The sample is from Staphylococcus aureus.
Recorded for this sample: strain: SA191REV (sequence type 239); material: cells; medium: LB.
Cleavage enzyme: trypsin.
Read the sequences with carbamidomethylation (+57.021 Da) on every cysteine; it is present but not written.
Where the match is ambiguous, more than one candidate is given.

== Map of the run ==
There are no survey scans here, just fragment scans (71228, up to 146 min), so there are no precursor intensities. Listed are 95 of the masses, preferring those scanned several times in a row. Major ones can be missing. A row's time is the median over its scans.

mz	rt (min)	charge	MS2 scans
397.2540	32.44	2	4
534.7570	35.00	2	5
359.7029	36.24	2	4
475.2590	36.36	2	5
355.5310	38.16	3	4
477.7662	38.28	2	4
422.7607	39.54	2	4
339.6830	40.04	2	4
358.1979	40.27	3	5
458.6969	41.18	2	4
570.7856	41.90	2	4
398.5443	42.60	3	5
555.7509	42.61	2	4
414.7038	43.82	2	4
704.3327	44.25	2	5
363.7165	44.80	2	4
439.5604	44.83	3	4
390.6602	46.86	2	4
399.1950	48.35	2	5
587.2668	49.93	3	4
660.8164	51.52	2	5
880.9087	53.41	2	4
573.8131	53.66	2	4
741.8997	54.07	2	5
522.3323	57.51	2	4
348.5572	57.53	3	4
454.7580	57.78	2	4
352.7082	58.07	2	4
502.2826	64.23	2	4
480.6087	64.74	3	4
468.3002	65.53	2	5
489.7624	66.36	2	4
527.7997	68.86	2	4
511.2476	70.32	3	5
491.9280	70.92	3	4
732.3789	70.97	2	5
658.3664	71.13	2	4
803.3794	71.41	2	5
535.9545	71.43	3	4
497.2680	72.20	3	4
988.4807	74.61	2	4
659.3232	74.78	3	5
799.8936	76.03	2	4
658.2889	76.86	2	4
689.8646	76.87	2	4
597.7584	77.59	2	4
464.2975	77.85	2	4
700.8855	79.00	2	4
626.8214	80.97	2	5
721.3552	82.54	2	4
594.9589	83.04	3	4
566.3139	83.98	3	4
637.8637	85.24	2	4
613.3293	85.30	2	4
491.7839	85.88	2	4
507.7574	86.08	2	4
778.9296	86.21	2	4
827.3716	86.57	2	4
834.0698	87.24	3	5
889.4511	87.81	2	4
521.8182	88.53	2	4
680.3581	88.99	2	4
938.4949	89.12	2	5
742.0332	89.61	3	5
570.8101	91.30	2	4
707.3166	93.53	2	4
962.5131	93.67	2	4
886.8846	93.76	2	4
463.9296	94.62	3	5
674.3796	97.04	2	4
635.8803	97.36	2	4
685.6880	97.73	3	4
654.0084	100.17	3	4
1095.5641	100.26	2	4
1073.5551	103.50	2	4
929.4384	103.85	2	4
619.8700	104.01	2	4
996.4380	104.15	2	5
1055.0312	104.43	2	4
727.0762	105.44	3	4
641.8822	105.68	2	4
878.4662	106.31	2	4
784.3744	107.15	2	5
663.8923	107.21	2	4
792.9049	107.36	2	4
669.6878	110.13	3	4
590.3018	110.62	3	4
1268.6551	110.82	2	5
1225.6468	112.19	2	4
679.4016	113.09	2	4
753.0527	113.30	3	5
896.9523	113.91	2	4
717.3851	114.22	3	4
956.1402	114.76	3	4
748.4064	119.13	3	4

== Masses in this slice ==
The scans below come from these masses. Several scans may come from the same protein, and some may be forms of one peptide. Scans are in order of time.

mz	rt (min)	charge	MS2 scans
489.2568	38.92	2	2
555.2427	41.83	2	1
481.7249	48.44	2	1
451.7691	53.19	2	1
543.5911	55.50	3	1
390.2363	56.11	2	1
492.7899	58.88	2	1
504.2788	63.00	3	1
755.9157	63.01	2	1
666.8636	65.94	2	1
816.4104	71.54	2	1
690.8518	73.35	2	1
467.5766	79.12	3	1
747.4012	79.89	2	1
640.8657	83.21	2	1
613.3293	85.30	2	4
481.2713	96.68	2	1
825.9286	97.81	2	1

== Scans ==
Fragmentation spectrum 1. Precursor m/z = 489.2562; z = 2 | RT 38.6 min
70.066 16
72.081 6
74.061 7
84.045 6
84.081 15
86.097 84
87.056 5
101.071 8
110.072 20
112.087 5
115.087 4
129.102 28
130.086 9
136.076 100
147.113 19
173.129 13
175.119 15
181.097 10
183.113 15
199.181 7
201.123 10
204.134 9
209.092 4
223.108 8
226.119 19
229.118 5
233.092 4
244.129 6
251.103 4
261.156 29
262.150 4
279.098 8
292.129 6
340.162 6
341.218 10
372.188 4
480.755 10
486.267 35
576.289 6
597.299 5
Interpreted peaks: P immonium (70.066); Q-17 immonium (84.045); K-17 immonium (84.081); L/I immonium (86.097); N immonium (87.056); Q immonium (101.071); y1-18 (129.102); y1-17 (130.086); Y immonium (136.076); y1 (147.113); a2 (173.129); b2-18 (183.113); b2 (201.123); int(SY-28) (223.108); int(QP) (226.119); int(SY-18) (233.092); y2-17 (244.129); int(SY) (251.103); y2 (261.156); int(YQ) (292.129); int(PQN) (340.162); y3-17 (372.188); y4 (486.267); y5-17 (597.299)
Leading candidate: LSYQPQNK
Estimated confidence: very likely, 95%
Close rivals: none found
Protein: Lipoprotein (NCTC8317_00354, A0AB74Q0J8)

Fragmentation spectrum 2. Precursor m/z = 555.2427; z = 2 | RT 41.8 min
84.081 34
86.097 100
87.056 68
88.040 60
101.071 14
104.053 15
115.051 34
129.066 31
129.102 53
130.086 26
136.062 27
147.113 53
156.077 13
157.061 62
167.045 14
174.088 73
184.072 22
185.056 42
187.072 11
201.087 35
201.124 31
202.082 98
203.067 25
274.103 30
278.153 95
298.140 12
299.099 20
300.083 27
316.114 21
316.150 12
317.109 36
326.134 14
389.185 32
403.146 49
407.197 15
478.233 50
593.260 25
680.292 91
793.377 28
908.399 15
Interpreted peaks: K-17 immonium (84.081); L/I immonium (86.097); a1 (87.056); D immonium (88.040); M immonium (104.053); y1-18 (129.102); y1-17 (130.086); y1 (147.113); a2 (174.088); b2-18 (184.072); b2-17 (185.056); int(DA) (187.072); int(AE) (201.087); int(IS) (201.124); b2 (202.082); int(SD) (203.067); int(SDA) (274.103); y2 (278.153); int(SDI-18) (298.140); b3-18 (299.099); b3-17 (300.083); int(DAE) (316.114); int(SDI) (316.150); b3 (317.109); y3-18 (389.185); int(SDAE) (403.146); y3 (407.197); y4 (478.233); y5 (593.260); y6 (680.292); y7 (793.377); y8 (908.399)
Leading candidate: NSDISDAEMK
Estimated confidence: near certain, 99%
Close rivals: none found
Protein: Lipoprotein (NCTC8317_00354, A0AB74Q0J8)

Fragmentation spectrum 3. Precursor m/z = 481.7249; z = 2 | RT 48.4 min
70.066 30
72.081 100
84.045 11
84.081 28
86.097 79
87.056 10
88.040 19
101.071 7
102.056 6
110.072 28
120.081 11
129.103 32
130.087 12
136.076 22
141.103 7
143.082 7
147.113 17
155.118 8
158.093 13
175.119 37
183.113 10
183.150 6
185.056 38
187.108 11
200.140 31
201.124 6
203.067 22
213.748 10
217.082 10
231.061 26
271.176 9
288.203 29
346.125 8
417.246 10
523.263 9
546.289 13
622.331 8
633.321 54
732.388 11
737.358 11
Interpreted peaks: V immonium (72.081); E-18 immonium (84.045); L/I immonium (86.097); a1 (88.040); E immonium (102.056); y1-17 (158.093); y1 (175.119); int(VS) (187.108); a2 (203.067); int(SE) (217.082); b2 (231.061); y2-17 (271.176); y2 (288.203); int(SEE) (346.125); y3 (417.246); y4 (546.289); y5 (633.321); y6 (732.388)
Leading candidate: DDVSEELR
Estimated confidence: near certain, 99%
Close rivals: none found
Protein: NmrA/HSCARG family protein (DQU50_11925, A0AAX2YX43)

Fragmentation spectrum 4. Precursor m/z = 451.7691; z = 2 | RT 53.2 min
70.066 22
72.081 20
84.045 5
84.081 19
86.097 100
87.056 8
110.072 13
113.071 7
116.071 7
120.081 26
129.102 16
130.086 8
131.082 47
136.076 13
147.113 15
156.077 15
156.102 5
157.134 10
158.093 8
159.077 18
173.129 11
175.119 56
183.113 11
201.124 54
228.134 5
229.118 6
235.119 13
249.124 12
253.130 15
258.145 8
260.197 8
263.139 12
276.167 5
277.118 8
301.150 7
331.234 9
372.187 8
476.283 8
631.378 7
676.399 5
Interpreted peaks: V immonium (72.081); K-17 immonium (84.081); L/I immonium (86.097); N immonium (87.056); y1-18 (129.102); y1-17 (130.086); a2 (131.082); y1 (147.113); b2 (159.077); int(SVA) (258.145); y2 (260.197); int(NSV) (301.150); y3 (331.234); int(NSVA) (372.187); y6 (631.378)
Leading candidate: SALNSVAIK
Estimated confidence: near certain, 99%
Close rivals: none found
Protein: Copper-sensing transcriptional repressor CsoR (csoR_1, W8UW13)

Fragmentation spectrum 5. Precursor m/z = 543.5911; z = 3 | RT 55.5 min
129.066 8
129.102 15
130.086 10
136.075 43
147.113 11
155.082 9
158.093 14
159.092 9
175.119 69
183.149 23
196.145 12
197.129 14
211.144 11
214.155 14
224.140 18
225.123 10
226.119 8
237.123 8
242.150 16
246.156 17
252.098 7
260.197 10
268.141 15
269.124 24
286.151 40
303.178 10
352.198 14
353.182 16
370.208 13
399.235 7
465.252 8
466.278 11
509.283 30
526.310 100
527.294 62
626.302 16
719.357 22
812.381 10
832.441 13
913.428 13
Interpreted peaks: b2 (129.066); y1-17 (158.093); W immonium (159.092); y1 (175.119); int(AAV) (242.150); y2 (246.156); y6 (626.302); y7 (812.381); y8 (913.428)
Leading candidate: AGMQSAAVTWGAHDAR
Estimated confidence: very likely, 90%
Close rivals: none found
Protein: HAD family hydrolase (gph, A0A0E7MZM8)

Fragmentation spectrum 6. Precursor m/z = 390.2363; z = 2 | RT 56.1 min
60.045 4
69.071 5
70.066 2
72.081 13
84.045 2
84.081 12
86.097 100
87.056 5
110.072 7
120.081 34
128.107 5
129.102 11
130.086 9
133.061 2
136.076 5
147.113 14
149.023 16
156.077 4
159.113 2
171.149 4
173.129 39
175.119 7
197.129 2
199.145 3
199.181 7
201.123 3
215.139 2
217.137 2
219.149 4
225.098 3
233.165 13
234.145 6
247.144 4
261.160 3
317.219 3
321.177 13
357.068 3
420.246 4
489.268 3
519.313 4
Interpreted peaks: S immonium (60.045); V immonium (72.081); K-17 immonium (84.081); L/I immonium (86.097); F immonium (120.081); y1-18 (129.102); y1-17 (130.086); y1 (147.113); int(VV-28) (171.149); int(VV) (199.145); int(FV-28) (219.149); a2 (233.165); y2 (234.145); int(FV) (247.144); b2 (261.160); y3 (321.177); y4 (420.246); y5 (519.313)
Leading candidate: LFVVSSK
Estimated confidence: near certain, 99%
Close rivals: none found
Protein: HAD family hydrolase (gph, A0A0E7MZM8)

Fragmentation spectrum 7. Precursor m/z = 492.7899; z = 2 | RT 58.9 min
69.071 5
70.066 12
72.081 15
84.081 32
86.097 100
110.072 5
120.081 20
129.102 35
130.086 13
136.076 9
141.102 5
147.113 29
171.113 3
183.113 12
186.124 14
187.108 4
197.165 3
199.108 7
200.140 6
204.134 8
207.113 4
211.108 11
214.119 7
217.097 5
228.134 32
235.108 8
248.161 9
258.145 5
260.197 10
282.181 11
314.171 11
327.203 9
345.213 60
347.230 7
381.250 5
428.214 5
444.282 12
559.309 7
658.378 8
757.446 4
Interpreted peaks: P immonium (70.066); V immonium (72.081); K-17 immonium (84.081); L/I immonium (86.097); y1-18 (129.102); y1-17 (130.086); y1 (147.113); int(PT-28) (171.113); int(NV-28) (186.124); int(PT) (199.108); a2 (200.140); b2-17 (211.108); int(NV) (214.119); b2 (228.134); y2 (248.161); int(VVD) (314.171); b3 (327.203); y3 (345.213); int(NVVD) (428.214); y4 (444.282); y5 (559.309); y6 (658.378); y7 (757.446)
Leading candidate: INVVDVPTK
Estimated confidence: near certain, 99%
Close rivals: none found
Protein: Lipoprotein (NCTC8317_00354, A0AB74Q0J8)

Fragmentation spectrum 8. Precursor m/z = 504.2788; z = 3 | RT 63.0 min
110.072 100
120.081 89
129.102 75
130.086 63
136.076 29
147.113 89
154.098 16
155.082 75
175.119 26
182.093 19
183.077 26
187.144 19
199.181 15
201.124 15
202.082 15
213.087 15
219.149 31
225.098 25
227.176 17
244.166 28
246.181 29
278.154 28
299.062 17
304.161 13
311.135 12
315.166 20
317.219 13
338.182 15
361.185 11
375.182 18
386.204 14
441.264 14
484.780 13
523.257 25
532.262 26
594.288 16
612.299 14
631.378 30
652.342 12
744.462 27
Interpreted peaks: H immonium (110.072); y1-18 (129.102); y1-17 (130.086); y1 (147.113); b2-18 (182.093); b2-17 (183.077); int(LS) (201.124); int(SN) (202.082); int(SH) (225.098); y2 (246.181); b3-18 (311.135); int(LSN) (315.166); y3 (317.219); int(LSH) (338.182); b7-18^2+ (375.182); int(SNLA) (386.204); y8^2+ (441.264); y9^2+ (484.780); b10-18^2+ (532.262); b6-18 (612.299); y6 (631.378); y7 (744.462)
Leading candidate: QAETLSHLSNLAVK
Estimated confidence: near certain, 99%
Close rivals: none found
Protein: Lipoprotein (NCTC8317_00354, A0AB74Q0J8)

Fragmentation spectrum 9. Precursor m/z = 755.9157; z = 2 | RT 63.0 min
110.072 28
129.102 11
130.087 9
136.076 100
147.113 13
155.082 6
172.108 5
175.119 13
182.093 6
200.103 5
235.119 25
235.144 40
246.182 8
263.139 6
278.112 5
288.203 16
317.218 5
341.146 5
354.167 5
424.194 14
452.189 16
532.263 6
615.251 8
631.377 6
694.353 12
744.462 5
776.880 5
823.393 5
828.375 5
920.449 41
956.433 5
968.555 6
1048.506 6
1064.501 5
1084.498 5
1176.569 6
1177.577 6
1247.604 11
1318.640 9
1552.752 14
The same neutral mass as scan 8, at another charge and at about the same time. Shared peaks include that scan's y1, y2, y3, y6 and y7.
Interpreted peaks: H immonium (110.072); y1-18 (129.102); y1-17 (130.087); y1 (147.113); a2 (172.108); b2-18 (182.093); b2 (200.103); y2 (246.182); y3 (317.218); b10-18^2+ (532.263); y6 (631.377); y7 (744.462); y9 (968.555); b10-17 (1064.501); b11-17 (1177.577)
Leading candidate: QAETLSHLSNLAVK
Estimated confidence: near certain, 99%
Close rivals: none found
Protein: Lipoprotein (NCTC8317_00354, A0AB74Q0J8)

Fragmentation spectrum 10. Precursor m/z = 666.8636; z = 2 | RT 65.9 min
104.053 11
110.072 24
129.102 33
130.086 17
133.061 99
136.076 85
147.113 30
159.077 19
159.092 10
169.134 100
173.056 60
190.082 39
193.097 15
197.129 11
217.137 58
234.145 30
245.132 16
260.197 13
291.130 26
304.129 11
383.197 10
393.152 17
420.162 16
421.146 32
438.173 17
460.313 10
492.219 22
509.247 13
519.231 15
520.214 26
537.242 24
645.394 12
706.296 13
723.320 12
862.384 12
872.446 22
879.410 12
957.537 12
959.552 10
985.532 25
Interpreted peaks: M immonium (104.053); y1-18 (129.102); y1-17 (130.086); y1 (147.113); a2 (217.137); b2 (245.132); y2 (260.197); y4 (460.313); y6 (645.394); y9 (959.552)
Leading candidate: LMESNINATVIK
Estimated confidence: very likely, 95%
Close rivals: none found
Protein: NmrA/HSCARG family protein (DQU50_11925, A0AAX2YX43)

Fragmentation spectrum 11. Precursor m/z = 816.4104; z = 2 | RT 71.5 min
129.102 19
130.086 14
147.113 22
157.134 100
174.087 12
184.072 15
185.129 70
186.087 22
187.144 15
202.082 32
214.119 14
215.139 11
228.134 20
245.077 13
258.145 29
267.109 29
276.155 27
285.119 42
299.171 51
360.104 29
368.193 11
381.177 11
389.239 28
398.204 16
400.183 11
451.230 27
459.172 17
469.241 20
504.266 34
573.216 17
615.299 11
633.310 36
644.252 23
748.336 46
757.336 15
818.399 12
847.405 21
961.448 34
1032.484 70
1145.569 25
Interpreted peaks: y1-18 (129.102); y1-17 (130.086); y1 (147.113); a2 (157.134); int(NS-28) (174.087); int(NS-18) (184.072); b2 (185.129); int(AN) (186.087); int(TI-28) (187.144); int(NS) (202.082); int(NV) (214.119); int(TI) (215.139); int(LN) (228.134); int(DE) (245.077); y2-18 (258.145); y2 (276.155); b3 (299.171); int(DED) (360.104); b4-18 (368.193); y3 (389.239); int(ANVD) (400.183); int(VDED) (459.172); b5-18 (469.241); y4 (504.266); y5-18 (615.299); y5 (633.310); y6 (748.336); y7 (847.405); y8 (961.448); y9 (1032.484); y10 (1145.569)
Leading candidate: ALNSTIANVDEDIEK
Estimated confidence: near certain, 99%
Close rivals: none found
Protein: Lipoprotein (NCTC8317_00354, A0AB74Q0J8)

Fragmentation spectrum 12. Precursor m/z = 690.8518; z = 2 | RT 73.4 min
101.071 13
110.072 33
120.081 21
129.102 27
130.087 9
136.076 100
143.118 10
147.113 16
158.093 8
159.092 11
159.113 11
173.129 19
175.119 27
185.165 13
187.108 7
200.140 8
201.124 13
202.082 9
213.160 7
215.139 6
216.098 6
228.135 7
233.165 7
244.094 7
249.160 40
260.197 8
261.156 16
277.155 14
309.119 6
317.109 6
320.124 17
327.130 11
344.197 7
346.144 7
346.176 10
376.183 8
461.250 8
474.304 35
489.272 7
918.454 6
Interpreted peaks: y1-18 (129.102); y1-17 (130.087); Y immonium (136.076); y1 (147.113); a2 (249.160); y2 (261.156); b2 (277.155); int(NSD) (317.109); b3-18 (346.176); y3 (376.183); y4 (489.272); y8 (918.454)
Leading candidate: YLSVNSDILDNK
Estimated confidence: near certain, 99%
Close rivals: none found
Protein: Lipoprotein (NCTC8317_00354, A0AB74Q0J8)

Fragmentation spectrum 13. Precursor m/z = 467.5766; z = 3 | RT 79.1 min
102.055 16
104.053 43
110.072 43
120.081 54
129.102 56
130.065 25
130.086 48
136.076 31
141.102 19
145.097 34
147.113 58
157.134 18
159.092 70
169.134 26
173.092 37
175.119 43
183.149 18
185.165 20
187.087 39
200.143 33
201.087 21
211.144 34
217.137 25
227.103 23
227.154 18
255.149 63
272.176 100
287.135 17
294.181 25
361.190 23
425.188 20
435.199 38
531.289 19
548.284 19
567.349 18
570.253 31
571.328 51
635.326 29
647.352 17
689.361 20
Interpreted peaks: E immonium (102.055); M immonium (104.053); F immonium (120.081); y1-18 (129.102); y1-17 (130.086); Y immonium (136.076); y1 (147.113); y2 (294.181); b5 (567.349)
Leading candidate: KPVELMMNYFK as its M+1 isotope
Estimated confidence: likely, 70%
Close rivals: none found
Protein: Lipoprotein (NCTC8317_00354, A0AB74Q0J8), if the peptide is right

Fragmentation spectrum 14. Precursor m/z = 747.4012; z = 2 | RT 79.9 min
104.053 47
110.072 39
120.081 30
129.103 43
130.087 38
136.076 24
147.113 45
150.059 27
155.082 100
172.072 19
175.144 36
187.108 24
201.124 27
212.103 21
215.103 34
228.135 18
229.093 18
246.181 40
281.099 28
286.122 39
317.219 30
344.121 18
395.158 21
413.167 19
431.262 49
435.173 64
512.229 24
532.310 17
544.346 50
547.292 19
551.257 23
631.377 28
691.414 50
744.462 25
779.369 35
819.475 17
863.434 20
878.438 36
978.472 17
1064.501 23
Against scan 8, this peptide measures about 17.03 Da lighter. Recurring here: scan 8's y1, y2, y3, y6 and y7.
Interpreted peaks: H immonium (110.072); y1-18 (129.103); y1-17 (130.087); y1 (147.113); a2 (155.082); y2 (246.181); y3 (317.219); b4-18 (395.158); b4 (413.167); y5 (544.346); y6 (631.377); y7 (744.462); b8 (863.434); b10 (1064.501)
Leading candidate: (pyro)-QAETLSHLSNLAVK
Estimated confidence: near certain, 99%
Close rivals: none found
Protein: Lipoprotein (NCTC8317_00354, A0AB74Q0J8)

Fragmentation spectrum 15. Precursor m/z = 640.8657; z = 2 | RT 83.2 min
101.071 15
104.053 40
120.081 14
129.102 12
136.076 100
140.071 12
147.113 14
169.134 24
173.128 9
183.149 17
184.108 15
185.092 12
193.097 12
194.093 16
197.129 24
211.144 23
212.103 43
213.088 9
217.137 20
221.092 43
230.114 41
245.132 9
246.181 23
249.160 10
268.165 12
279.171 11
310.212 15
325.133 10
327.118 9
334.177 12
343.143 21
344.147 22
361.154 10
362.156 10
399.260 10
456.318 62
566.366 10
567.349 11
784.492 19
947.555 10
Interpreted peaks: Q immonium (101.071); y1-18 (129.102); Y immonium (136.076); y1 (147.113); a2 (193.097); b2 (221.092); y2 (246.181); int(PIV) (310.212); b3 (334.177); y4 (456.318); y5-17 (567.349); y7 (784.492); y8 (947.555)
Leading candidate: YGLYSIQPIVK
Estimated confidence: near certain, 99%
Close rivals: none found
Protein: NmrA/HSCARG family protein (DQU50_11925, A0AAX2YX43)

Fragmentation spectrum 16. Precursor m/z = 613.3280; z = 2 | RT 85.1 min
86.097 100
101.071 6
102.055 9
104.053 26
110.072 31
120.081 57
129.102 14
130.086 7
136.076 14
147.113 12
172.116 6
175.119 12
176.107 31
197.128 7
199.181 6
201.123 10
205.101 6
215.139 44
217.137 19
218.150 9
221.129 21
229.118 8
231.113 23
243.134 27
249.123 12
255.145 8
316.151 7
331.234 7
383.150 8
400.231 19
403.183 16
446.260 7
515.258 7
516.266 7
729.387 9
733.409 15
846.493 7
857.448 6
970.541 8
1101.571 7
Interpreted peaks: L/I immonium (86.097); M immonium (104.053); F immonium (120.081); y1-18 (129.102); y1-17 (130.086); y1 (147.113); y2-17 (201.123); y2 (218.150); a2 (221.129); int(ID) (229.118); b2-18 (231.113); b2 (249.123); int(SID) (316.151); y3 (331.234); int(SSID) (403.183); y4 (446.260); y7 (733.409); y8 (846.493)
Leading candidate: FTMISSIDIAK
Estimated confidence: near certain, 99%
Close rivals: none found
Protein: NmrA/HSCARG family protein (DQU50_11925, A0AAX2YX43)
Likely also present: LEIMNHMLQTIDQPR, charge 3, m/z 613.65; its peaks: y1 (175.119); b2 (243.134); y3 (400.231); y4 (515.258); y6 (729.387); y7 (857.448); y9 (1101.571)

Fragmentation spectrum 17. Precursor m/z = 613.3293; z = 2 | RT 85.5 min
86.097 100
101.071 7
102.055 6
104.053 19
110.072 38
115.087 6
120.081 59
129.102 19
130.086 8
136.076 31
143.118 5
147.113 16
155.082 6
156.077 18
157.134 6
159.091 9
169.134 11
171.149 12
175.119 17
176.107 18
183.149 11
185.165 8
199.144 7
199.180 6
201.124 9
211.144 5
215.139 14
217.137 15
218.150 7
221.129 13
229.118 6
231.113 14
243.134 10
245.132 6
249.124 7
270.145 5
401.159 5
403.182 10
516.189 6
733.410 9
Same precursor as scan 16 and at about the same time. Recurring here: scan 16's b2, y1, y2 and y7.
Interpreted peaks: L/I immonium (86.097); M immonium (104.053); F immonium (120.081); y1-18 (129.102); y1-17 (130.086); y1 (147.113); y2-17 (201.124); int(MI-28) (217.137); y2 (218.150); a2 (221.129); int(ID) (229.118); b2-18 (231.113); int(MI) (245.132); b2 (249.124); int(SSID) (403.182); y7 (733.410)
Leading candidate: FTMISSIDIAK
Estimated confidence: very likely, 90%
Close rivals: none found
Protein: NmrA/HSCARG family protein (DQU50_11925, A0AAX2YX43)

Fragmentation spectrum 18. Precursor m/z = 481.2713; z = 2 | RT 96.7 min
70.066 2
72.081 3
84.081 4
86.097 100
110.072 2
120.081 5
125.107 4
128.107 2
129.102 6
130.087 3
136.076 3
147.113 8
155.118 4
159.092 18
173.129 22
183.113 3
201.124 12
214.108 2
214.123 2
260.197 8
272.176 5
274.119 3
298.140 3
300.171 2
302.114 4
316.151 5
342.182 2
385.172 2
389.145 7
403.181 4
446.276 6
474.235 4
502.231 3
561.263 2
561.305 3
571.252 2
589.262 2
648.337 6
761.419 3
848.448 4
Interpreted peaks: K-17 immonium (84.081); L/I immonium (86.097); y1-18 (129.102); y1-17 (130.087); y1 (147.113); W immonium (159.092); a2 (173.129); b2-18 (183.113); b2 (201.124); y2 (260.197); int(WL-28) (272.176); int(DW-28) (274.119); int(LSD-18) (298.140); int(WL) (300.171); int(DW) (302.114); int(LSD) (316.151); int(SDW) (389.145); int(SLSD) (403.181); y3 (446.276); int(LSDW) (502.231); y4 (561.305); y5 (648.337); y6 (761.419); y7 (848.448)
Leading candidate: LSLSDWLK
Estimated confidence: near certain, 99%
Close rivals: none found
Protein: NmrA/HSCARG family protein (DQU50_11925, A0AAX2YX43)

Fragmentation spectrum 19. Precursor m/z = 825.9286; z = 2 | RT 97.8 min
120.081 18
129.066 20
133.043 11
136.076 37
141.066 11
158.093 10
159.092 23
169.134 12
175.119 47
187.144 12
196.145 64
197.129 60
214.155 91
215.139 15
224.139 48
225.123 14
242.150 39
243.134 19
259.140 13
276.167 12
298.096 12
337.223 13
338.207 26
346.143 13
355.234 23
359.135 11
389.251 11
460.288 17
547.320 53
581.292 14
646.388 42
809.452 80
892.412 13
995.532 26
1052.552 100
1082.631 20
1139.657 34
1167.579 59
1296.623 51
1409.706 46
Interpreted peaks: Y immonium (136.076); y1-17 (158.093); W immonium (159.092); y1 (175.119); int(LT-28) (187.144); int(LT-18) (197.129); a2 (214.155); int(LT) (215.139); b2-18 (224.139); b2-17 (225.123); b2 (242.150); int(LE) (243.134); y2-17 (259.140); y2 (276.167); b3-18 (337.223); b3-17 (338.207); b3 (355.234); int(DGW) (359.135); y3 (389.251); y4 (460.288); y5 (547.320); b5-18 (581.292); y6 (646.388); y7 (809.452); y8 (995.532); y9 (1052.552); y10 (1167.579); y11 (1296.623); y12 (1409.706)
Leading candidate: QLLEDGWYVSALTR
Estimated confidence: near certain, 99%
Close rivals: none found
Protein: NmrA/HSCARG family protein (DQU50_11925, A0AAX2YX43)

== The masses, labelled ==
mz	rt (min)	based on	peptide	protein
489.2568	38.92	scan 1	LSYQPQNK	Lipoprotein (A0AB74Q0J8)
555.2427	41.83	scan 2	NSDISDAEMK	Lipoprotein (A0AB74Q0J8)
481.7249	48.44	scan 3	DDVSEELR	NmrA/HSCARG family protein (A0AAX2YX43)
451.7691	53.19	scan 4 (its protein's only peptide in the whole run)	SALNSVAIK	Copper-sensing transcriptional repressor CsoR (W8UW13) (rests on one peptide)
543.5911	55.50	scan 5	AGMQSAAVTWGAHDAR	gph
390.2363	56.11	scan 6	LFVVSSK	gph
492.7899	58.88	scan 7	INVVDVPTK	Lipoprotein (A0AB74Q0J8)
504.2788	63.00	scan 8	QAETLSHLSNLAVK	Lipoprotein (A0AB74Q0J8)
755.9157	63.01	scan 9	QAETLSHLSNLAVK	Lipoprotein (A0AB74Q0J8)
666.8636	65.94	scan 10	LMESNINATVIK	NmrA/HSCARG family protein (A0AAX2YX43)
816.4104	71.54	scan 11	ALNSTIANVDEDIEK	Lipoprotein (A0AB74Q0J8)
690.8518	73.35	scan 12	YLSVNSDILDNK	Lipoprotein (A0AB74Q0J8)
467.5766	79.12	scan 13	KPVELMMNYFK as its M+1 isotope (uncertain)	Lipoprotein (A0AB74Q0J8), if the peptide is right
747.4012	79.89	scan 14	(pyro)-QAETLSHLSNLAVK	Lipoprotein (A0AB74Q0J8)
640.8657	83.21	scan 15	YGLYSIQPIVK	NmrA/HSCARG family protein (A0AAX2YX43)
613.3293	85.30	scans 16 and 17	FTMISSIDIAK	NmrA/HSCARG family protein (A0AAX2YX43)
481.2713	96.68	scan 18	LSLSDWLK	NmrA/HSCARG family protein (A0AAX2YX43)
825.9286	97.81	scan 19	QLLEDGWYVSALTR	NmrA/HSCARG family protein (A0AAX2YX43)

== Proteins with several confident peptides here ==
- Scans 1, 2, 7, 8, 9, 11, 12 and 14: 6 peptides of Lipoprotein (NCTC8317_00354, A0AB74Q0J8). These scans cover residues 57-66, 72-83, 104-117 and 148-179 of its 208 residues. Scan 13 may belong here too.
- Scans 3, 10, 15, 16, 17, 18 and 19: 6 peptides of NmrA/HSCARG family protein (DQU50_11925, A0AAX2YX43). These scans cover residues 20-33, 69-87, 131-142, 173-183 and 260-267 of its 273 residues.
- Scans 5 and 6: 2 peptides of HAD family hydrolase (gph, A0A0E7MZM8). These scans cover residues 106-112 and 179-194 of its 215 residues.